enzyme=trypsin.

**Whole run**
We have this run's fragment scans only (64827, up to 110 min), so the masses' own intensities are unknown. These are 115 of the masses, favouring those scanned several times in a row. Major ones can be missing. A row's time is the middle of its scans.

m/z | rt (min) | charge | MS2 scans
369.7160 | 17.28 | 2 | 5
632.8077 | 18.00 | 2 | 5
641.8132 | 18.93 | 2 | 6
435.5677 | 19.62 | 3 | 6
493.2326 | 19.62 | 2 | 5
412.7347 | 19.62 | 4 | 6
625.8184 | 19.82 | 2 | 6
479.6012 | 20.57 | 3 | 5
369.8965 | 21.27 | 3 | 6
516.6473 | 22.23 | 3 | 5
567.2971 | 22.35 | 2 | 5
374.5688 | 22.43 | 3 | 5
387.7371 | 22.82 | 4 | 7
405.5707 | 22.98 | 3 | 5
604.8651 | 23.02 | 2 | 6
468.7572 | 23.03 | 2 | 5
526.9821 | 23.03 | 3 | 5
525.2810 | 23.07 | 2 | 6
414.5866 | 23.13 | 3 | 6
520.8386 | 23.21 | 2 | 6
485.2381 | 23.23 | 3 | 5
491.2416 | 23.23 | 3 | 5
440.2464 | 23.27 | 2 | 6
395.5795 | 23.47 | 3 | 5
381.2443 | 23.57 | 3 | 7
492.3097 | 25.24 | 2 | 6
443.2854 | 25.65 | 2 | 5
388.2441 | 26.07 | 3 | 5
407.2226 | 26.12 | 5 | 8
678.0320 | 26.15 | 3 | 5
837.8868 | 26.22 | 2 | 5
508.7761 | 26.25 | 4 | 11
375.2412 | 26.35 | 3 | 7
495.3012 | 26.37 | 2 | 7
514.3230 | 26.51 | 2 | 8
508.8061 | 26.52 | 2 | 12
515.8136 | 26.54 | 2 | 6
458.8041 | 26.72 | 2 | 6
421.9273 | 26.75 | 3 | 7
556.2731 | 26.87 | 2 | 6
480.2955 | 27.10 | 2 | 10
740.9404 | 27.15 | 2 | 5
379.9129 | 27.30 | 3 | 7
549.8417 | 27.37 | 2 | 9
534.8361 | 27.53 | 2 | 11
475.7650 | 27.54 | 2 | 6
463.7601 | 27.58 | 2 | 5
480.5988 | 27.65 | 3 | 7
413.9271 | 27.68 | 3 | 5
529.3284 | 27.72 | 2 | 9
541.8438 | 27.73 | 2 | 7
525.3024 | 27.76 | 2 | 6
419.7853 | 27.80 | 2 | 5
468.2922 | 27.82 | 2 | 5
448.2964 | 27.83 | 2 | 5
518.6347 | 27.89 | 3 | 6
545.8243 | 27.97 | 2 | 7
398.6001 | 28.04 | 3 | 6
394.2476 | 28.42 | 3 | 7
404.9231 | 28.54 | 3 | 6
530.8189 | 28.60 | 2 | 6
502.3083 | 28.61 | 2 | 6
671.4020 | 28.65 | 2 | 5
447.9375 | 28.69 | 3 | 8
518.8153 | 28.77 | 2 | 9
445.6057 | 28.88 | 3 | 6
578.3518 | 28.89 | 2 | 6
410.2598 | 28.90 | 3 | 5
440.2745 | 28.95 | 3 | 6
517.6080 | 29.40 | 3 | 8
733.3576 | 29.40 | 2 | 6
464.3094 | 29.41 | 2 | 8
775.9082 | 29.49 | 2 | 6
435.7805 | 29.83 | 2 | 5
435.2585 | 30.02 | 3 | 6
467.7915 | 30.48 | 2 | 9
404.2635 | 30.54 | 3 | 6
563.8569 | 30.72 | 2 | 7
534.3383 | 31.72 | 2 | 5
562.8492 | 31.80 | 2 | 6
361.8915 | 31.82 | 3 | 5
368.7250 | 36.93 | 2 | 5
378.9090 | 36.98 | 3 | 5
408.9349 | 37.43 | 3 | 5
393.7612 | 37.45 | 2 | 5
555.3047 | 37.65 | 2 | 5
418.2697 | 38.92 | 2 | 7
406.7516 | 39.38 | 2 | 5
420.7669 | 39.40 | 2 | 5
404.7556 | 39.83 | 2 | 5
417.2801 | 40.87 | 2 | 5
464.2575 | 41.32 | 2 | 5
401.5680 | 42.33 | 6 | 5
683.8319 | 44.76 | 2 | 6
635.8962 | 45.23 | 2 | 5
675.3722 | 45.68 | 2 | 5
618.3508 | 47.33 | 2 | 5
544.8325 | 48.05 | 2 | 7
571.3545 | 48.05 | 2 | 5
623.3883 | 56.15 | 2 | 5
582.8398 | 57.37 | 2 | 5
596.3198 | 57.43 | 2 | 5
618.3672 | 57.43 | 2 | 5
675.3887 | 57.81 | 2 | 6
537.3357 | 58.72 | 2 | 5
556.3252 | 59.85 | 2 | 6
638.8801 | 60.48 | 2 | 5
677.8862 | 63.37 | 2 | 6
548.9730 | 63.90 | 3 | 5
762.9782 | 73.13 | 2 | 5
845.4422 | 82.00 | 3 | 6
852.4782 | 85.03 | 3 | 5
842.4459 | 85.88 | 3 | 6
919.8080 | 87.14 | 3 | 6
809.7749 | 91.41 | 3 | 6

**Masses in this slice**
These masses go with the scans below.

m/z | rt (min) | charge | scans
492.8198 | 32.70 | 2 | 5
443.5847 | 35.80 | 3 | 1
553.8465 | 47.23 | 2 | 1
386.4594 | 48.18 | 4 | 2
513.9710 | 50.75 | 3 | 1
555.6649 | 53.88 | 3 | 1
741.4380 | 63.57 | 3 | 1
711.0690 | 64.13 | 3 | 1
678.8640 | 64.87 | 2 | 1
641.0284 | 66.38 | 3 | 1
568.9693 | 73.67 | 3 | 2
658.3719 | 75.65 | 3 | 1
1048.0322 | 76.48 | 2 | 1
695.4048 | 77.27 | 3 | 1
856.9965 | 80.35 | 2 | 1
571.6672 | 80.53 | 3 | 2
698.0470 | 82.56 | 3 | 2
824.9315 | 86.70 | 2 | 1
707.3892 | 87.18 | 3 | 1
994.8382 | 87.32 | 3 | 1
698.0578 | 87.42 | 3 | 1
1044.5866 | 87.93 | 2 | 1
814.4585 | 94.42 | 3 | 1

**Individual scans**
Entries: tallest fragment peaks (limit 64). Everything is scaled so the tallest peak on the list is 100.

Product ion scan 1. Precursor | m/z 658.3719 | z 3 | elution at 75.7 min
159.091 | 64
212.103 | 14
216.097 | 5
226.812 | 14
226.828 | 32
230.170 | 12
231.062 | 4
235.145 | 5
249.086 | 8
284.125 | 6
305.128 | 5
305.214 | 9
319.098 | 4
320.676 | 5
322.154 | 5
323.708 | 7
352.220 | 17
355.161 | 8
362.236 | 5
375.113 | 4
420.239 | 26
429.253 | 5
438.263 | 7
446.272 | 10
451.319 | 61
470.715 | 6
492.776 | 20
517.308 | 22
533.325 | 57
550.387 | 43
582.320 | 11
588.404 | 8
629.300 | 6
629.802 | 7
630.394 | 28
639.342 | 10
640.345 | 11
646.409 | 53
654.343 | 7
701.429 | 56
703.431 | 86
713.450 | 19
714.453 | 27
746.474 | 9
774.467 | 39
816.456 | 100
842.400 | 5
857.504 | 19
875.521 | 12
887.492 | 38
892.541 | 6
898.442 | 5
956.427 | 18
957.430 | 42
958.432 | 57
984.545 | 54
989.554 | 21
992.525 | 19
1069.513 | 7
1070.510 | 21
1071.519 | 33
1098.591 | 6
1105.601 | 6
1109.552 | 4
Possible sequences:
1. (tmtpro)-DLLGATNPAN(deam)ALAGTLR 99%
Identified fragments:
| m/z | ion |
|---|---|
| 212.103 | int. NP |
| 216.097 | int. TN |
| 284.125 | int. PAN(deam) |
| 305.214 | whole tag |
| 355.161 | int. PAN(deam)A |
| 420.239 | b(1) |
| 446.272 | y(4) |
| 492.776 | y(10)++ |
| 517.308 | y(5) |
| 533.325 | b(2) |
| 630.394 | y(6) |
| 646.409 | b(3) |
| 701.429 | y(7) |
| 703.431 | b(4) |
| 746.474 | a(5) |
| 774.467 | b(5) |
| 816.456 | y(8) |
| 857.504 | b(6)-H2O |
| 875.521 | b(6) |
| 887.492 | y(9) |
| 984.545 | y(10) |
| 989.554 | b(7) |
| 1098.591 | y(11) |

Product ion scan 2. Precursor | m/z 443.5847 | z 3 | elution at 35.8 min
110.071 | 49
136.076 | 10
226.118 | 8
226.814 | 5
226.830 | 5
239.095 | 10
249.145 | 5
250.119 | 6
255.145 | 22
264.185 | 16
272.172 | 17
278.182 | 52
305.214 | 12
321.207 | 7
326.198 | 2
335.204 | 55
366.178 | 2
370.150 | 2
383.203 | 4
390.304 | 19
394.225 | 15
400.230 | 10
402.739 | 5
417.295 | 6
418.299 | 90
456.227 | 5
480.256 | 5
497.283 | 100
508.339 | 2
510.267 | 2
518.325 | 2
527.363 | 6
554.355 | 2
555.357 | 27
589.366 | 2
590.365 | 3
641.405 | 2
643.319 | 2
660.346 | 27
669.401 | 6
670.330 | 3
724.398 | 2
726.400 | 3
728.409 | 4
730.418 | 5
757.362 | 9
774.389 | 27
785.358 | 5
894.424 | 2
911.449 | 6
Possible sequences:
1. (tmtpro)-LHNYPQPR 99%
Identified fragments:
| m/z | ion |
|---|---|
| 110.071 | immonium H |
| 136.076 | immonium Y |
| 226.118 | int. PQ |
| 249.145 | y(4)++ |
| 255.145 | y(2)-NH3 |
| 272.172 | y(2) |
| 278.182 | b(2)++ |
| 305.214 | whole tag |
| 326.198 | b(3)-H2O++ |
| 335.204 | b(3)++ |
| 383.203 | y(3)-NH3 |
| 390.304 | a(1) |
| 400.230 | y(3) |
| 418.299 | b(1) |
| 456.227 | y(7)++ |
| 480.256 | y(4)-NH3 |
| 497.283 | y(4) |
| 527.363 | a(2) |
| 555.357 | b(2) |
| 641.405 | a(3) |
| 643.319 | y(5)-NH3 |
| 660.346 | y(5) |
| 669.401 | b(3) |
| 757.362 | y(6)-NH3 |
| 774.389 | y(6) |
| 894.424 | y(7)-NH3 |
| 911.449 | y(7) |

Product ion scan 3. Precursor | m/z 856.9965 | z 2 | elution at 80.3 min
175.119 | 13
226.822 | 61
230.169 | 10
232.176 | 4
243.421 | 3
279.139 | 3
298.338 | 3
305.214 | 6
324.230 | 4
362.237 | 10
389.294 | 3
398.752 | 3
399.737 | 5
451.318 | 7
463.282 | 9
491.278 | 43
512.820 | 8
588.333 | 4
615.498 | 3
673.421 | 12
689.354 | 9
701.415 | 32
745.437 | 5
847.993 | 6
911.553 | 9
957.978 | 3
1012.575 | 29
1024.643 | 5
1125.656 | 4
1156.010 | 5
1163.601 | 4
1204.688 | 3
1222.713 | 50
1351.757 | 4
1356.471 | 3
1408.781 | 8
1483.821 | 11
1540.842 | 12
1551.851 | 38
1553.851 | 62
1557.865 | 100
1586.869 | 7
Possible sequences:
1. (tmtpro)-GEPLPLLSQVAER 99%
Identified fragments:
| m/z | ion |
|---|---|
| 175.119 | y(1) |
| 305.214 | whole tag |
| 324.230 | int. LPL |
| 362.237 | b(1) |
| 463.282 | a(2) |
| 491.278 | b(2) |
| 588.333 | b(3) |
| 673.421 | a(4) |
| 689.354 | y(6) |
| 701.415 | b(4) |
| 847.993 | p-H2O++ |
| 911.553 | b(6) |
| 1012.575 | y(9) |
| 1024.643 | b(7) |
| 1125.656 | y(10) |
| 1204.688 | y(11)-H2O |
| 1222.713 | y(11) |
| 1351.757 | y(12) |

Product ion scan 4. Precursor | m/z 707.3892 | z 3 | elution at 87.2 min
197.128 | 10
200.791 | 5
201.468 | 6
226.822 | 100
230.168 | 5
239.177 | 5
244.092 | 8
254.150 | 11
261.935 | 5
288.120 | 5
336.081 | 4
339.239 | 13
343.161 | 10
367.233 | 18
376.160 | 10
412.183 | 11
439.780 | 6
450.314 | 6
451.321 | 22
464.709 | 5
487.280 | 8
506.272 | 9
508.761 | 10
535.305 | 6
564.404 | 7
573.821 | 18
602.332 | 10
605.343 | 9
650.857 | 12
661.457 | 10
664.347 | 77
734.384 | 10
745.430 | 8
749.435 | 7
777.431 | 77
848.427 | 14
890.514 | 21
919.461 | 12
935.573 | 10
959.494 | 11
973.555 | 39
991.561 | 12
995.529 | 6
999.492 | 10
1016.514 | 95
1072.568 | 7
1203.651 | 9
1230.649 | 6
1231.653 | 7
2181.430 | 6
Possible sequences:
1. (tmtpro)-TEELLTLPANEVLW(diox)R 90%
Identified fragments:
| m/z | ion |
|---|---|
| 244.092 | int. NE |
| 343.161 | int. NEV |
| 376.160 | y(2)-NH3 |
| 412.183 | int. PANE |
| 506.272 | y(3) |
| 508.761 | y(8)++ |
| 535.305 | b(2) |
| 605.343 | y(4) |
| 664.347 | b(3) |
| 734.384 | y(5) |
| 749.435 | a(4) |
| 777.431 | b(4) |
| 848.427 | y(6) |
| 890.514 | b(5) |
| 919.461 | y(7) |
| 973.555 | b(6)-H2O |
| 991.561 | b(6) |
| 999.492 | y(8)-NH3 |
| 1016.514 | y(8) |
| 1230.649 | y(10) |
| 1231.653 | y(10) iso1 |

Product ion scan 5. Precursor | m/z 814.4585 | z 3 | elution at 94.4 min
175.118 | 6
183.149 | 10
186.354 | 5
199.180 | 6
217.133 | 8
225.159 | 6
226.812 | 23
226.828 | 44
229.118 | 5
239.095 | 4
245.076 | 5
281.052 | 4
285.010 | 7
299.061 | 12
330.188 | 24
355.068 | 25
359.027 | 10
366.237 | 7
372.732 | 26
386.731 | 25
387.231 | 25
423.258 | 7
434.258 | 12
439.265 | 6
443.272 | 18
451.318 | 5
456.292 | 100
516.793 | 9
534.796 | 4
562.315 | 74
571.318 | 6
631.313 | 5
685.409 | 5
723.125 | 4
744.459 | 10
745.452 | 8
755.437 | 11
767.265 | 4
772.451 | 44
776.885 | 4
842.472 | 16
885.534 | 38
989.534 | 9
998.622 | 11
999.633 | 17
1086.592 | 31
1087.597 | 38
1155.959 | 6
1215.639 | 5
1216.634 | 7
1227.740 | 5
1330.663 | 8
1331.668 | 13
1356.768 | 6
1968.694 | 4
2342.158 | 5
Possible sequences:
1. (tmtpro)-EQPILLLDEPFSALDPALR 99%
Identified fragments:
| m/z | ion |
|---|---|
| 175.118 | y(1) |
| 229.118 | int. LD |
| 245.076 | int. DE |
| 434.258 | b(1) |
| 439.265 | y(4)-NH3 |
| 456.292 | y(4) |
| 534.796 | y(10)-H2O++ |
| 562.315 | b(2) |
| 571.318 | y(5) |
| 744.459 | a(4) |
| 755.437 | y(7) |
| 772.451 | b(4) |
| 842.472 | y(8) |
| 885.534 | b(5) |
| 989.534 | y(9) |
| 998.622 | b(6) |
| 1086.592 | y(10) |
| 1087.597 | y(10) iso1 |
| 1215.639 | y(11) |
| 1216.634 | y(11) iso1 |
| 1330.663 | y(12) |

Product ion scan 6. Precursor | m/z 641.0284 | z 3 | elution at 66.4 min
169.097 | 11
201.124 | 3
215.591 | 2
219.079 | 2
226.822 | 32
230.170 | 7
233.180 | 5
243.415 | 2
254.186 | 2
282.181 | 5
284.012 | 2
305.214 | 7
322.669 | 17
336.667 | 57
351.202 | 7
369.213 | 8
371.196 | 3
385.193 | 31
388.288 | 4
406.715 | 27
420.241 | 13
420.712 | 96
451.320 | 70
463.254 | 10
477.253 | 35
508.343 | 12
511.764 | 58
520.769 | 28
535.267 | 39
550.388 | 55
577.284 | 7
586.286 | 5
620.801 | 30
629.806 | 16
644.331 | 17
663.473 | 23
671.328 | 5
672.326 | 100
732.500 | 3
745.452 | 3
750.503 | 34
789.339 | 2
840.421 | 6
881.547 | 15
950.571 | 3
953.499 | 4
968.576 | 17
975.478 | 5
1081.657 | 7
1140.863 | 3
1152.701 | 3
Possible sequences:
1. (tmtpro)-DDHPALSMSLVK(tmtpro) 99%
Identified fragments:
| m/z | ion |
|---|---|
| 169.097 | int. PA |
| 201.124 | int. LS |
| 219.079 | int. SM |
| 282.181 | int. PAL |
| 305.214 | whole tag |
| 336.667 | b(3)++ |
| 369.213 | int. PALS |
| 385.193 | b(4)++ |
| 420.241 | b(1) |
| 420.712 | b(5)++ |
| 451.320 | y(1) |
| 477.253 | b(6)++ |
| 511.764 | b(7)-H2O++ |
| 520.769 | b(7)++ |
| 535.267 | b(2) |
| 550.388 | y(2) |
| 577.284 | b(8)-H2O++ |
| 586.286 | b(8)++ |
| 620.801 | b(9)-H2O++ |
| 629.806 | b(9)++ |
| 644.331 | a(3) |
| 663.473 | y(3) |
| 672.326 | b(3) |
| 732.500 | y(4)-H2O |
| 750.503 | y(4) |
| 840.421 | b(5) |
| 881.547 | y(5) |
| 950.571 | y(6)-H2O |
| 953.499 | b(6) |
| 968.576 | y(6) |
| 1081.657 | y(7) |
| 1152.701 | y(8) |

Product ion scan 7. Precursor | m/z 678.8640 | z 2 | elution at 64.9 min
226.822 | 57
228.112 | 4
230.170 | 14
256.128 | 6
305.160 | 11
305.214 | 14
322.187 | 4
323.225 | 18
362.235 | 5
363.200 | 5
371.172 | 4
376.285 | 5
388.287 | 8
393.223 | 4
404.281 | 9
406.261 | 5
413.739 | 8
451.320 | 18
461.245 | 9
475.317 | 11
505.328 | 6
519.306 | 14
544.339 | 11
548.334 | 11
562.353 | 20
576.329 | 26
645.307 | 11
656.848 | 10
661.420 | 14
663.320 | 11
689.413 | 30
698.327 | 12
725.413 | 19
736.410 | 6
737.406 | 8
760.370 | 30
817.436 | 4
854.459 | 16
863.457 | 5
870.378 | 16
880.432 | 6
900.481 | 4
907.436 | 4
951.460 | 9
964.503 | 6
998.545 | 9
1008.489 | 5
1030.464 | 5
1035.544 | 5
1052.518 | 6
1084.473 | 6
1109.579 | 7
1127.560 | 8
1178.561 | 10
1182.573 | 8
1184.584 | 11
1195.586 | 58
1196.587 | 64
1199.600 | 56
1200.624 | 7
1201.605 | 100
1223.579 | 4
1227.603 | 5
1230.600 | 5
Possible sequences:
1. (tmtpro)-TAAEWTAFR 90%
Identified fragments:
| m/z | ion |
|---|---|
| 305.160 | y(2)-NH3 |
| 305.214 | whole tag |
| 322.187 | y(2) |
| 393.223 | y(3) |
| 406.261 | b(1) |
| 548.334 | b(3) |
| 663.320 | y(5)-NH3 |
| 863.457 | b(5) |
| 880.432 | y(7) |
| 951.460 | y(8) |
| 964.503 | b(6) |
| 1035.544 | b(7) |

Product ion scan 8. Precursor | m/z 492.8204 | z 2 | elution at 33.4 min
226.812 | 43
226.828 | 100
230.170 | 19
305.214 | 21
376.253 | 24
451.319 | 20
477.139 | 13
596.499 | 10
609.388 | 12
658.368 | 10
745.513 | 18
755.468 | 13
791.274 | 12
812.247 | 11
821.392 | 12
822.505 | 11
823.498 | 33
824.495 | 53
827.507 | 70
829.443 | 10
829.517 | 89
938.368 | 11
Possible sequences: unknown

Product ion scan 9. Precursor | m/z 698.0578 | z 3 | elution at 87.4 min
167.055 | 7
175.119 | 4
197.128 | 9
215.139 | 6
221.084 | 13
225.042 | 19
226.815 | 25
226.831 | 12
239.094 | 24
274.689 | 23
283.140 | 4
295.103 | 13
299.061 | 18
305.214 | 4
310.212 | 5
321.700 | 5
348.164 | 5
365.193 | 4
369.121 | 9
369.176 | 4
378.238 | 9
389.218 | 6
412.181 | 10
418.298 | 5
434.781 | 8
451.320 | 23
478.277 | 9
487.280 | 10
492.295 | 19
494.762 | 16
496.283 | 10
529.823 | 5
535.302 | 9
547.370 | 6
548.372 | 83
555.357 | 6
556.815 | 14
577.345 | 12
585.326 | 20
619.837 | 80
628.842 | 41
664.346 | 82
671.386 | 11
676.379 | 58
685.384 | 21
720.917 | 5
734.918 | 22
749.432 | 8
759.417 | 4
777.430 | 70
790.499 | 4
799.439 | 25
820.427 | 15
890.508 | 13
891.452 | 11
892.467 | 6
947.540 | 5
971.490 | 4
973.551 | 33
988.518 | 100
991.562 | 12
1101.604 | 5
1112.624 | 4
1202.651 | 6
Relative to scan 4, this peptide measures about 27.99 Da lighter. Shared peaks include scan 4's b(2), b(3), b(4), b(5) and b(6). Moved by the same mass, divided by the ion's charge: that scan's y(3) to 478.277, y(4) to 577.345, y(6) to 820.427, y(8) to 988.518, y(8)++ to 494.762.
Possible sequences:
1. (tmtpro)-TEELLTLPANEVLW(kyn)R 90%
Identified fragments:
| m/z | ion |
|---|---|
| 175.119 | y(1) |
| 283.140 | int. PAN |
| 305.214 | whole tag |
| 348.164 | y(2)-NH3 |
| 365.193 | y(2) |
| 412.181 | int. PANE |
| 478.277 | y(3) |
| 494.762 | y(8)++ |
| 535.302 | b(2) |
| 577.345 | y(4) |
| 664.346 | b(3) |
| 749.432 | a(4) |
| 759.417 | b(4)-H2O |
| 777.430 | b(4) |
| 820.427 | y(6) |
| 890.508 | b(5) |
| 971.490 | y(8)-NH3 |
| 973.551 | b(6)-H2O |
| 988.518 | y(8) |
| 991.562 | b(6) |
| 1101.604 | y(9) |
| 1202.651 | y(10) |

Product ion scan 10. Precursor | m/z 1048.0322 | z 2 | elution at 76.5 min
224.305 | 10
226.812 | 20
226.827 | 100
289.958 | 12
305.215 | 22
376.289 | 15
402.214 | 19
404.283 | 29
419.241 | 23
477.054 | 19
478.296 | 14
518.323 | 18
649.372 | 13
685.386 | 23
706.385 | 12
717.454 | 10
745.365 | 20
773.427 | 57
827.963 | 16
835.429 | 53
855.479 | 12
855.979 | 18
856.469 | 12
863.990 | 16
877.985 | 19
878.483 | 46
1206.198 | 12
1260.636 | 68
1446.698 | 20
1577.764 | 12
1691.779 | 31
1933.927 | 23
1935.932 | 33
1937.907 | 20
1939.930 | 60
Possible sequences:
1. (tmtpro)-VNMGEPNFEPSAVPFR 99%
Identified fragments:
| m/z | ion |
|---|---|
| 305.215 | whole tag |
| 376.289 | a(1) |
| 402.214 | y(3)-NH3 |
| 404.283 | b(1) |
| 419.241 | y(3) |
| 518.323 | b(2) |
| 649.372 | b(3) |
| 706.385 | b(4) |
| 773.427 | y(7) |
| 835.429 | b(5) |
| 1260.636 | y(11) |
| 1446.698 | y(13) |
| 1577.764 | b(12) |
| 1691.779 | y(15) |

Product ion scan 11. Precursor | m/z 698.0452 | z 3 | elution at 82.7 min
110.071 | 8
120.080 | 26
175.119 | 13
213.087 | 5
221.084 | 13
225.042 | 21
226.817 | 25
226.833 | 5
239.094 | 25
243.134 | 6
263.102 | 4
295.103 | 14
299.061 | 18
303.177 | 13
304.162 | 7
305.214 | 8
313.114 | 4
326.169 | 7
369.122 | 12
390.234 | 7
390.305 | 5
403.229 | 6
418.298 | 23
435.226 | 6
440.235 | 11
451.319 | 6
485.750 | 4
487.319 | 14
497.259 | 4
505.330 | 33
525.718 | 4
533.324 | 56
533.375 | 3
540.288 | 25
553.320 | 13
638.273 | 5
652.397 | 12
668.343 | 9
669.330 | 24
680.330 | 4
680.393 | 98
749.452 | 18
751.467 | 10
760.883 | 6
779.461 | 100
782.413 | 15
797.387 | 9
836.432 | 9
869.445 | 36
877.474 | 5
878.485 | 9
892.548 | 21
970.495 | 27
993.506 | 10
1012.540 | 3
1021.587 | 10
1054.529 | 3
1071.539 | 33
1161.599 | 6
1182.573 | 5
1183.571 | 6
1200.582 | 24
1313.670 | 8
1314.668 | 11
Possible sequences:
1. (tmtpro)-IDFVLETTSIEHVER 99%
Identified fragments:
| m/z | ion |
|---|---|
| 110.071 | immonium H |
| 120.080 | immonium F |
| 175.119 | y(1) |
| 243.134 | int. LE |
| 263.102 | int. DF |
| 304.162 | y(2) |
| 305.214 | whole tag |
| 390.305 | a(1) |
| 403.229 | y(3) |
| 418.298 | b(1) |
| 435.226 | y(7)++ |
| 485.750 | y(8)++ |
| 505.330 | a(2) |
| 533.324 | b(2) |
| 540.288 | y(4) |
| 652.397 | a(3) |
| 669.330 | y(5) |
| 680.393 | b(3) |
| 751.467 | a(4) |
| 779.461 | b(4) |
| 782.413 | y(6) |
| 869.445 | y(7) |
| 892.548 | b(5) |
| 970.495 | y(8) |
| 1021.587 | b(6) |
| 1071.539 | y(9) |
| 1182.573 | y(10)-H2O |
| 1183.571 | y(10)-H2O iso1 |
| 1200.582 | y(10) |
| 1313.670 | y(11) |
| 1314.668 | y(11) iso1 |

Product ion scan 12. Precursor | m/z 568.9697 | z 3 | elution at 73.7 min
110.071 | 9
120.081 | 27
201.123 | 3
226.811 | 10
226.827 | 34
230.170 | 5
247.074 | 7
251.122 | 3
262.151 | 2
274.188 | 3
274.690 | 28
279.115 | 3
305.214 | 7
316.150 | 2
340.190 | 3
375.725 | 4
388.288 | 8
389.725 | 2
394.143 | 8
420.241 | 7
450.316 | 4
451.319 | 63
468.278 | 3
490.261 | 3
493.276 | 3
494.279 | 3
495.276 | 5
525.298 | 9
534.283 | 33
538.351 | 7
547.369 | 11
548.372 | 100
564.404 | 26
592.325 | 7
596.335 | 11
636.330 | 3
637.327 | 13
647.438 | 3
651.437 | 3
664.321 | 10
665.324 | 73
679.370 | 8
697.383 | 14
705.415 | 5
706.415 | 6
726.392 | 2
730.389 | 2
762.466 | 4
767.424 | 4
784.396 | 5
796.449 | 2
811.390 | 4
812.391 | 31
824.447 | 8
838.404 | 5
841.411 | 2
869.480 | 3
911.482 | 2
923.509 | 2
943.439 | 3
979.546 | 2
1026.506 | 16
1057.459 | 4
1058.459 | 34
Possible sequences:
1. (tmtpro)-DNMFMDVPK(tmtpro) 99%
Identified fragments:
| m/z | ion |
|---|---|
| 120.081 | immonium F |
| 247.074 | int. MD |
| 251.122 | int. MF-CO |
| 274.690 | y(2)++ |
| 279.115 | int. MF |
| 305.214 | whole tag |
| 394.143 | int. FMD |
| 420.241 | b(1) |
| 451.319 | y(1) |
| 534.283 | b(2) |
| 548.372 | y(2) |
| 637.327 | a(3) |
| 647.438 | y(3) |
| 665.324 | b(3) |
| 762.466 | y(4) |
| 784.396 | a(4) |
| 812.391 | b(4) |
| 943.439 | b(5) |
| 1058.459 | b(6) |

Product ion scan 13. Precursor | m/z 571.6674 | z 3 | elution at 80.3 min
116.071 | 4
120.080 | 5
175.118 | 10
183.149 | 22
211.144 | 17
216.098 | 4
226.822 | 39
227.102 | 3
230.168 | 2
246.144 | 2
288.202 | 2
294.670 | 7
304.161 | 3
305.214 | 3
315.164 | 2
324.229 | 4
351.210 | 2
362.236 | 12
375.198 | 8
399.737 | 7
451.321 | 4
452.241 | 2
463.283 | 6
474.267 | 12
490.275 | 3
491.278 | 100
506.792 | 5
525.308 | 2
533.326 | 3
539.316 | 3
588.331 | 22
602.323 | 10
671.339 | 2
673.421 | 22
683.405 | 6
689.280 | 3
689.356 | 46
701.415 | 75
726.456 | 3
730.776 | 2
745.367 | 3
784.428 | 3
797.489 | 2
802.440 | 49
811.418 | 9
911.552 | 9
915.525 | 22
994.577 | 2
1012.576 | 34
Same neutral mass as scan 3, at another charge and at about the same time. Recurring here: scan 3's b(1), b(2), b(3), b(4), b(6), y(1), y(6) and y(9).
Possible sequences:
1. (tmtpro)-GEPLPLLSQVAER 99%
Identified fragments:
| m/z | ion |
|---|---|
| 175.118 | y(1) |
| 183.149 | int. PL-CO |
| 211.144 | int. PL |
| 216.098 | int. SQ |
| 227.102 | int. EP |
| 304.161 | y(2) |
| 305.214 | whole tag |
| 315.164 | int. SQV |
| 324.229 | int. LPL |
| 362.236 | b(1) |
| 375.198 | y(3) |
| 463.283 | a(2) |
| 474.267 | y(4) |
| 491.278 | b(2) |
| 506.792 | y(9)++ |
| 539.316 | int. PLLSQ |
| 588.331 | b(3) |
| 602.323 | y(5) |
| 673.421 | a(4) |
| 683.405 | b(4)-H2O |
| 689.356 | y(6) |
| 701.415 | b(4) |
| 784.428 | y(7)-H2O |
| 802.440 | y(7) |
| 911.552 | b(6) |
| 915.525 | y(8) |
| 1012.576 | y(9) |

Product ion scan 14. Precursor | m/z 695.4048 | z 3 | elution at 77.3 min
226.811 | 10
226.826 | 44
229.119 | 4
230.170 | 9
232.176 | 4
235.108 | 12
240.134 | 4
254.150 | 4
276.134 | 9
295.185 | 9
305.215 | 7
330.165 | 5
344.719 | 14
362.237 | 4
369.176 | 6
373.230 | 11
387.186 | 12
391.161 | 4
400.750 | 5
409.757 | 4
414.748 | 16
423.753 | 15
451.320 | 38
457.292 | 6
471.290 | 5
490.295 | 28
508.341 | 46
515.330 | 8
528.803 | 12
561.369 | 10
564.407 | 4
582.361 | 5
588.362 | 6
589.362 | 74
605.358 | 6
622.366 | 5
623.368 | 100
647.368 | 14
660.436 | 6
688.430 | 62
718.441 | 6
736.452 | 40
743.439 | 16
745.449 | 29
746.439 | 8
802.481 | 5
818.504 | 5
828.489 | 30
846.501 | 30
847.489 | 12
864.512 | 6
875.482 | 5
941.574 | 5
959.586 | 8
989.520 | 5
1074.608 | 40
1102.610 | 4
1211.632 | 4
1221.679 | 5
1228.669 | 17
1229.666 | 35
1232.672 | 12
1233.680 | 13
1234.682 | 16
Possible sequences:
1. (tmtpro)-GQVVGTIDFQLNGK(tmtpro) 99%
Identified fragments:
| m/z | ion |
|---|---|
| 229.119 | int. ID |
| 276.134 | int. FQ |
| 305.215 | whole tag |
| 330.165 | int. TID |
| 362.237 | b(1) |
| 387.186 | int. GTID |
| 391.161 | int. DFQ |
| 423.753 | y(5)-NH3++ |
| 451.320 | y(1) |
| 490.295 | b(2) |
| 508.341 | y(2) |
| 561.369 | a(3) |
| 589.362 | b(3) |
| 605.358 | y(3)-NH3 |
| 660.436 | a(4) |
| 688.430 | b(4) |
| 718.441 | y(4)-NH3 |
| 745.449 | b(5) |
| 818.504 | a(6) |
| 828.489 | b(6)-H2O |
| 846.501 | b(6) |
| 941.574 | b(7)-H2O |
| 959.586 | b(7) |
| 1074.608 | b(8) |
| 1221.679 | b(9) |
Apparently also in the isolation window: (tmtpro)-NLDVENLLR (2+, m/z 695.40): y(4) 515.330, b(3) 647.368, y(6) 743.439, b(4) 746.439, b(5) 875.482, b(6) 989.520, b(7) 1102.610

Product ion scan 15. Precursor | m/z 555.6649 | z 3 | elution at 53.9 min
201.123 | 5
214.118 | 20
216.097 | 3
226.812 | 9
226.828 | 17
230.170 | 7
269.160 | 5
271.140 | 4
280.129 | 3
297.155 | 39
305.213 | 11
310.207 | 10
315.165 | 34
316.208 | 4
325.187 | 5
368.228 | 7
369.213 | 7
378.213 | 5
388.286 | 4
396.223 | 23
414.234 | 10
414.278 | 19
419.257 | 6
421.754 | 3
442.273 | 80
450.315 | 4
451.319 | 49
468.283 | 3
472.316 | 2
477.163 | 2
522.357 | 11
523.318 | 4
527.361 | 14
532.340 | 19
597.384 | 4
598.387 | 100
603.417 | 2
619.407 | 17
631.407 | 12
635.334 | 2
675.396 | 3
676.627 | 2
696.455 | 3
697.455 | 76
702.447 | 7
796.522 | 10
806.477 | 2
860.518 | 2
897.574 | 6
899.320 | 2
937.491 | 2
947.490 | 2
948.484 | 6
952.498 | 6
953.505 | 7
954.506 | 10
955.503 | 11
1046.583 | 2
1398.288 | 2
Possible sequences:
1. (tmtpro)-NLVATGADPAK(tmtpro) 99%
Identified fragments:
| m/z | ion |
|---|---|
| 305.213 | whole tag |
| 310.207 | y(3)++ |
| 419.257 | b(1) |
| 451.319 | y(1) |
| 522.357 | y(2) |
| 532.340 | b(2) |
| 603.417 | a(3) |
| 619.407 | y(3) |
| 631.407 | b(3) |
| 702.447 | b(4) |
| 860.518 | b(6) |
| 1046.583 | b(8) |

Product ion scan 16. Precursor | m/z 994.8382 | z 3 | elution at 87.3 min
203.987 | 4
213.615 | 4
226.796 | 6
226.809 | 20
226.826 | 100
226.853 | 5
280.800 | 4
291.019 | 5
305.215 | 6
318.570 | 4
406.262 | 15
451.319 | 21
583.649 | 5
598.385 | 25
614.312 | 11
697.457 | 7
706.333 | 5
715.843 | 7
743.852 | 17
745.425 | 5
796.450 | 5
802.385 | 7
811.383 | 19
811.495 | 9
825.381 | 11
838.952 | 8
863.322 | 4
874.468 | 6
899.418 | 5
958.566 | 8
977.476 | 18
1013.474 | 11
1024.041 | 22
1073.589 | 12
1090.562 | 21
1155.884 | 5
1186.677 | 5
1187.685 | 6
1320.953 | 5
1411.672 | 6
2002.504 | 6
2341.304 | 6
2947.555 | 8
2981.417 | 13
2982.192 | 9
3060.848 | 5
Possible sequences:
1. (tmtpro)-TPSEEELHSDGYFLDFNVFK(tmtpro) 50%
2. (tmtpro)-TPSEEELHSDGYFIDFNVFK(tmtpro) 50%
Leucine and isoleucine cannot be told apart here.
Identified fragments (first sequence):
| m/z | ion |
|---|---|
| 305.215 | whole tag |
| 406.262 | b(1) |
| 451.319 | y(1) |
| 598.385 | y(2) |
| 614.312 | b(8)++ |
| 697.457 | y(3) |
| 706.333 | b(10)-H2O++ |
| 743.852 | b(11)++ |
| 811.495 | y(4) |
| 825.381 | b(12)++ |
| 958.566 | y(5) |
| 977.476 | b(6) |
| 1073.589 | y(6) |
| 1090.562 | b(7) |
| 1186.677 | y(7) |
| 1187.685 | y(7) iso1 |
| 1411.672 | b(10)-H2O |

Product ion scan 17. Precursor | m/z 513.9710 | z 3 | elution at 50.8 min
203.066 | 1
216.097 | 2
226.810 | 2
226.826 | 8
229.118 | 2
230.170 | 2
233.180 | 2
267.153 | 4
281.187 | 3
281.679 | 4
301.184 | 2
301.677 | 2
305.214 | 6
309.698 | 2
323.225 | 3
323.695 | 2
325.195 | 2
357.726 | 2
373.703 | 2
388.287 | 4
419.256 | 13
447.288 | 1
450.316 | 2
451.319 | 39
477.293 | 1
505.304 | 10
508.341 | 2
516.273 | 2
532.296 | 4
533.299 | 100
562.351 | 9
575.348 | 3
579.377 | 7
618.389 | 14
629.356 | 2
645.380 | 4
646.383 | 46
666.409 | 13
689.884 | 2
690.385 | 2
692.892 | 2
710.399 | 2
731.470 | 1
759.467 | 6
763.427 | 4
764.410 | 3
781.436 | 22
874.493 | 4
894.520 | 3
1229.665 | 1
Possible sequences:
1. (tmtpro)-NNLIDSQK(tmtpro) 99%
Identified fragments:
| m/z | ion |
|---|---|
| 203.066 | int. DS |
| 216.097 | int. SQ |
| 229.118 | int. ID |
| 281.679 | y(2)-NH3++ |
| 305.214 | whole tag |
| 325.195 | y(3)-NH3++ |
| 419.256 | b(1) |
| 451.319 | y(1) |
| 505.304 | a(2) |
| 516.273 | b(2)-NH3 |
| 533.299 | b(2) |
| 562.351 | y(2)-NH3 |
| 579.377 | y(2) |
| 618.389 | a(3) |
| 629.356 | b(3)-NH3 |
| 646.383 | b(3) |
| 666.409 | y(3) |
| 731.470 | a(4) |
| 759.467 | b(4) |
| 763.427 | y(4)-H2O |
| 764.410 | y(4)-NH3 |
| 781.436 | y(4) |
| 874.493 | b(5) |
| 894.520 | y(5) |

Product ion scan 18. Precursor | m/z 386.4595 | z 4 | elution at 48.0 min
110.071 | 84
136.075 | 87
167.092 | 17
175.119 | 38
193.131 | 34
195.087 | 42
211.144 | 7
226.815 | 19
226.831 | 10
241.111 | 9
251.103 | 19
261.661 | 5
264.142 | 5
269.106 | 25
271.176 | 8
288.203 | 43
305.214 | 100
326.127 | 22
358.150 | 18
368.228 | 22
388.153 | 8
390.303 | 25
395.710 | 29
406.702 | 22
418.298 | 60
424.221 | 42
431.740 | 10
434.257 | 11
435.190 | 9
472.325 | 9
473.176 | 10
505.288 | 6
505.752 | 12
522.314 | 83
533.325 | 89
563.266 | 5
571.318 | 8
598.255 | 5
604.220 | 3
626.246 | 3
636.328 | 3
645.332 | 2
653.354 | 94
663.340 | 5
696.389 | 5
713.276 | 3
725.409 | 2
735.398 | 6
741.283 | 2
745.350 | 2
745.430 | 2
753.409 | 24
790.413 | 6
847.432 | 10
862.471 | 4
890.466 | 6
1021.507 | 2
Possible sequences:
1. (tmtpro)-LDYGHMHPIR 99%
Identified fragments:
| m/z | ion |
|---|---|
| 110.071 | immonium H |
| 136.075 | immonium Y |
| 167.092 | int. GH-CO |
| 175.119 | y(1) |
| 193.131 | y(3)++ |
| 195.087 | int. GH |
| 211.144 | int. PI |
| 241.111 | int. HM-CO |
| 261.661 | y(4)++ |
| 264.142 | y(6)+++ |
| 269.106 | int. HM |
| 271.176 | y(2)-NH3 |
| 288.203 | y(2) |
| 305.214 | whole tag |
| 326.127 | int. GHM |
| 358.150 | int. YGH |
| 368.228 | y(3)-NH3 |
| 390.303 | a(1) |
| 395.710 | y(6)++ |
| 418.298 | b(1) |
| 424.221 | y(7)++ |
| 473.176 | int. DYGH |
| 505.288 | y(4)-NH3 |
| 505.752 | y(8)++ |
| 522.314 | y(4) |
| 533.325 | b(2) |
| 563.266 | y(9)++ |
| 636.328 | y(5)-NH3 |
| 653.354 | y(5) |
| 696.389 | b(3) |
| 735.398 | b(4)-H2O |
| 753.409 | b(4) |
| 790.413 | y(6) |
| 847.432 | y(7) |
| 862.471 | a(5) |
| 890.466 | b(5) |
| 1021.507 | b(6) |

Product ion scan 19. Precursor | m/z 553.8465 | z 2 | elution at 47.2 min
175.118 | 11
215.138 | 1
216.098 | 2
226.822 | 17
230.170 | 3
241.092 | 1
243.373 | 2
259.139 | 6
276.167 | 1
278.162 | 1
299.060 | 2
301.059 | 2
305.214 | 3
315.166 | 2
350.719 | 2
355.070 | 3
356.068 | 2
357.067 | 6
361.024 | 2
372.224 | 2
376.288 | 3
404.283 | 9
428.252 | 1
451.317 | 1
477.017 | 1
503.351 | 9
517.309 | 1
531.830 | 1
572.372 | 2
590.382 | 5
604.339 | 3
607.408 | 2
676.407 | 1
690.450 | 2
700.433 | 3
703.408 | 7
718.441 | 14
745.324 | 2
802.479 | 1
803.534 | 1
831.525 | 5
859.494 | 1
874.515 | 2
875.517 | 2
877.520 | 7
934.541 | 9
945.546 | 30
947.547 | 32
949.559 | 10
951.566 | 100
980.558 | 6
Possible sequences:
1. (tmtpro)-VVSQITR 99%
Identified fragments:
| m/z | ion |
|---|---|
| 175.118 | y(1) |
| 259.139 | y(2)-NH3 |
| 276.167 | y(2) |
| 305.214 | whole tag |
| 315.166 | int. VSQ |
| 372.224 | y(3)-NH3 |
| 376.288 | a(1) |
| 404.283 | b(1) |
| 428.252 | int. VSQI |
| 503.351 | b(2) |
| 517.309 | y(4) |
| 572.372 | b(3)-H2O |
| 590.382 | b(3) |
| 604.339 | y(5) |
| 690.450 | a(4) |
| 700.433 | b(4)-H2O |
| 703.408 | y(6) |
| 718.441 | b(4) |
| 803.534 | a(5) |
| 831.525 | b(5) |

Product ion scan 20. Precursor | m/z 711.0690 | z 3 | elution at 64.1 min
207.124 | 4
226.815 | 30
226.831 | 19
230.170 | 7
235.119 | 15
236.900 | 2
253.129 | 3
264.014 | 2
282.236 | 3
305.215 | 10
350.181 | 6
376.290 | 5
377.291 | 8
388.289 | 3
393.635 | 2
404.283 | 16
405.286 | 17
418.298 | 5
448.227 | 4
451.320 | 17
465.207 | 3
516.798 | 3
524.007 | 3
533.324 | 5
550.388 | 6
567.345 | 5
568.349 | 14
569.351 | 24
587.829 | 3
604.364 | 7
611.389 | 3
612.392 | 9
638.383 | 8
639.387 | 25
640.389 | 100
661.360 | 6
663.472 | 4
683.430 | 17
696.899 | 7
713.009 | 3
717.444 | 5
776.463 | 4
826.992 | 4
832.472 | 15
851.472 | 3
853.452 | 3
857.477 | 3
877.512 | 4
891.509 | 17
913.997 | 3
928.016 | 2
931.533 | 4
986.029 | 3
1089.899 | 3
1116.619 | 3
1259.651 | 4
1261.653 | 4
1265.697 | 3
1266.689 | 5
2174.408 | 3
Possible sequences:
1. (tmtpro)-IDAIDVTSK(tmtpro)TEPHP 90%
Identified fragments:
| m/z | ion |
|---|---|
| 235.119 | y(2)-H2O |
| 253.129 | y(2) |
| 305.215 | whole tag |
| 350.181 | y(3) |
| 418.298 | b(1) |
| 533.324 | b(2) |
| 604.364 | b(3) |
| 717.444 | b(4) |
| 776.463 | b(9)++ |
| 826.992 | b(10)++ |
| 832.472 | b(5) |
| 891.509 | b(11)++ |
| 931.533 | b(6) |

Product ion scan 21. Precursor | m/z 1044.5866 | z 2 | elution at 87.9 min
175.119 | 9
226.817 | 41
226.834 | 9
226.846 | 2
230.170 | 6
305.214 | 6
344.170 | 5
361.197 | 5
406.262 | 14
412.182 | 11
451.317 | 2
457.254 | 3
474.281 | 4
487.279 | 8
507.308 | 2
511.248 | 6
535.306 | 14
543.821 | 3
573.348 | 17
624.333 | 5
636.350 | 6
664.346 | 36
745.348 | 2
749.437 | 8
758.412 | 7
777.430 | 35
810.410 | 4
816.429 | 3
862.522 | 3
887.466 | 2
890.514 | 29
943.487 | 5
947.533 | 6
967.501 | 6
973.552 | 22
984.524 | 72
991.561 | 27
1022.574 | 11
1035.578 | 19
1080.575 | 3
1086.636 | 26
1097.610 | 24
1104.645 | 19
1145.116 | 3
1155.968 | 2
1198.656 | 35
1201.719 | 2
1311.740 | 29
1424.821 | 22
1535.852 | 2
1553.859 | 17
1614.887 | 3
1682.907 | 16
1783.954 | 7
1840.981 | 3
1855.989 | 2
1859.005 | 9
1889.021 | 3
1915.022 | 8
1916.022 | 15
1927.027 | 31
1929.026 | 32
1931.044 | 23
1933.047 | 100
Compared with scan 9, this peptide measures about 3.99 Da lighter. Shared peaks include that scan's b(2), b(3), b(4), b(5), b(6) and y(1). Shifted by that mass: scan 9's y(2) to 361.197, y(3) to 474.281, y(4) to 573.348, y(6) to 816.429, y(8) to 984.524.
Possible sequences:
1. (tmtpro)-TEELLTLPANEVLWR 99%
Identified fragments:
| m/z | ion |
|---|---|
| 175.119 | y(1) |
| 305.214 | whole tag |
| 344.170 | y(2)-NH3 |
| 361.197 | y(2) |
| 406.262 | b(1) |
| 412.182 | int. PANE |
| 457.254 | y(3)-NH3 |
| 474.281 | y(3) |
| 507.308 | a(2) |
| 511.248 | int. PANEV |
| 535.306 | b(2) |
| 573.348 | y(4) |
| 624.333 | int. PANEVL |
| 636.350 | a(3) |
| 664.346 | b(3) |
| 749.437 | a(4) |
| 777.430 | b(4) |
| 816.429 | y(6) |
| 862.522 | a(5) |
| 887.466 | y(7) |
| 890.514 | b(5) |
| 967.501 | y(8)-NH3 |
| 973.552 | b(6)-H2O |
| 984.524 | y(8) |
| 991.561 | b(6) |
| 1035.578 | p-H2O++ |
| 1080.575 | y(9)-NH3 |
| 1086.636 | b(7)-H2O |
| 1097.610 | y(9) |
| 1104.645 | b(7) |
| 1198.656 | y(10) |
| 1311.740 | y(11) |
| 1424.821 | y(12) |
| 1535.852 | y(13)-H2O |
| 1553.859 | y(13) |
| 1614.887 | b(12) |
| 1682.907 | y(14) |

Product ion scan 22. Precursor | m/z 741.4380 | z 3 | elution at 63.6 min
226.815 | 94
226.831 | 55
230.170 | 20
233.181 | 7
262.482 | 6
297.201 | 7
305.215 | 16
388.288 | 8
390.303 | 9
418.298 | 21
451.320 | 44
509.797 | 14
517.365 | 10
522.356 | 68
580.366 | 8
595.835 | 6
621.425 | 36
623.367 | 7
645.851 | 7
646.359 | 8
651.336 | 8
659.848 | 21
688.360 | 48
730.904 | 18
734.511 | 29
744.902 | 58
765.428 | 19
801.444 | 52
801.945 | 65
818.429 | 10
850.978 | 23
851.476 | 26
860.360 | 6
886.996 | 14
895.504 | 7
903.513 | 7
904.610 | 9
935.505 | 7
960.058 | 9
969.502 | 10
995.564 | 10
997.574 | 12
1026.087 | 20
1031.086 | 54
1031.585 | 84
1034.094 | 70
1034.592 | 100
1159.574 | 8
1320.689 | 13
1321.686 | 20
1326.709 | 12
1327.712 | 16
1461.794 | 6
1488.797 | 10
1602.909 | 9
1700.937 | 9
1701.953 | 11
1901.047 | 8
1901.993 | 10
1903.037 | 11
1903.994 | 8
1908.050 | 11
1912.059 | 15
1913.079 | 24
Possible sequences:
1. (tmtpro)-LVSREEGNEGILVAK(tmtpro) 99%
Identified fragments:
| m/z | ion |
|---|---|
| 305.215 | whole tag |
| 390.303 | a(1) |
| 418.298 | b(1) |
| 451.320 | y(1) |
| 509.797 | b(6)++ |
| 517.365 | b(2) |
| 522.356 | y(2) |
| 621.425 | y(3) |
| 651.336 | b(9)-NH3++ |
| 659.848 | b(9)++ |
| 688.360 | b(10)++ |
| 734.511 | y(4) |
| 744.902 | b(11)++ |
| 801.444 | b(12)++ |
| 801.945 | b(12)++ iso1 |
| 850.978 | b(13)++ |
| 851.476 | b(13)++ iso1 |
| 904.610 | y(6) |
| 1488.797 | b(11) |
| 1700.937 | b(13) |
| 1701.953 | b(13) iso1 |

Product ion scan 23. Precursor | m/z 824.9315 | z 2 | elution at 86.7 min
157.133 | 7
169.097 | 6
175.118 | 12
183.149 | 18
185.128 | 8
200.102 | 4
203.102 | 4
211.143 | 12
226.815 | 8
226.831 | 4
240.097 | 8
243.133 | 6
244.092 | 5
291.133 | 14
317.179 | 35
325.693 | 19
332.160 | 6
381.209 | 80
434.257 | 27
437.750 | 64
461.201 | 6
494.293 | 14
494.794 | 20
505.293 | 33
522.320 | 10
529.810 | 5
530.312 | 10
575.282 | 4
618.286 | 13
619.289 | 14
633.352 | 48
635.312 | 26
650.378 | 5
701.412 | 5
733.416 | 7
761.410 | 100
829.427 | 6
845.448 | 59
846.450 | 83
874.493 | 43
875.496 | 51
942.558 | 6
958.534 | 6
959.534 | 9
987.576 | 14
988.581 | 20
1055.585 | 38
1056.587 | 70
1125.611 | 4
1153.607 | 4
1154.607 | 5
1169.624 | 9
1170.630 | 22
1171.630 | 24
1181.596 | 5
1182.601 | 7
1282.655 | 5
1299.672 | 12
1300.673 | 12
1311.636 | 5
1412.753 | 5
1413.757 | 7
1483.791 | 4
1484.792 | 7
Possible sequences: no peptide assigned
A peptide near this m/z would explain some peaks: (tmtpro)-EAQQLLALENPLPLPAYER (3+, m/z 823.79): y(1) 175.118, b(2) 505.293, b(3) 633.352, y(5) 635.312, b(4) 761.410, y(7) 845.448, b(5) 874.493, y(8) 958.534, b(6) 987.576, y(9) 1055.585, y(10) 1169.624

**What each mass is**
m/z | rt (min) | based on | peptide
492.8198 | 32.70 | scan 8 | unknown
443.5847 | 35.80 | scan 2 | (tmtpro)-LHNYPQPR
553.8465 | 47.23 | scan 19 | (tmtpro)-VVSQITR
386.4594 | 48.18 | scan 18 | (tmtpro)-LDYGHMHPIR
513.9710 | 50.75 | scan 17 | (tmtpro)-NNLIDSQK(tmtpro)
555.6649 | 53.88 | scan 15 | (tmtpro)-NLVATGADPAK(tmtpro)
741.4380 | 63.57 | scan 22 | (tmtpro)-LVSREEGNEGILVAK(tmtpro)
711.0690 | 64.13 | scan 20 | (tmtpro)-IDAIDVTSK(tmtpro)TEPHP
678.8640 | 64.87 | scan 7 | (tmtpro)-TAAEWTAFR
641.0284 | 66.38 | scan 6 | (tmtpro)-DDHPALSMSLVK(tmtpro)
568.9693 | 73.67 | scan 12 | (tmtpro)-DNMFMDVPK(tmtpro)
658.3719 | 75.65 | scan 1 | (tmtpro)-DLLGATNPAN(deam)ALAGTLR
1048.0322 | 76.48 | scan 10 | (tmtpro)-VNMGEPNFEPSAVPFR
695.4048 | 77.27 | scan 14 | (tmtpro)-GQVVGTIDFQLNGK(tmtpro)
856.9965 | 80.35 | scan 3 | (tmtpro)-GEPLPLLSQVAER
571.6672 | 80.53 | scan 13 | (tmtpro)-GEPLPLLSQVAER
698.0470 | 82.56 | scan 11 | (tmtpro)-IDFVLETTSIEHVER
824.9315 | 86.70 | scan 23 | unknown
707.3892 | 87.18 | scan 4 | (tmtpro)-TEELLTLPANEVLW(diox)R
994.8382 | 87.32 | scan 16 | (tmtpro)-TPSEEELHSDGYFLDFNVFK(tmtpro) (I or L uncertain)
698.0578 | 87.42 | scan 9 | (tmtpro)-TEELLTLPANEVLW(kyn)R
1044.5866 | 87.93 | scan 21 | (tmtpro)-TEELLTLPANEVLWR
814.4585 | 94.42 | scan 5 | (tmtpro)-EQPILLLDEPFSALDPALR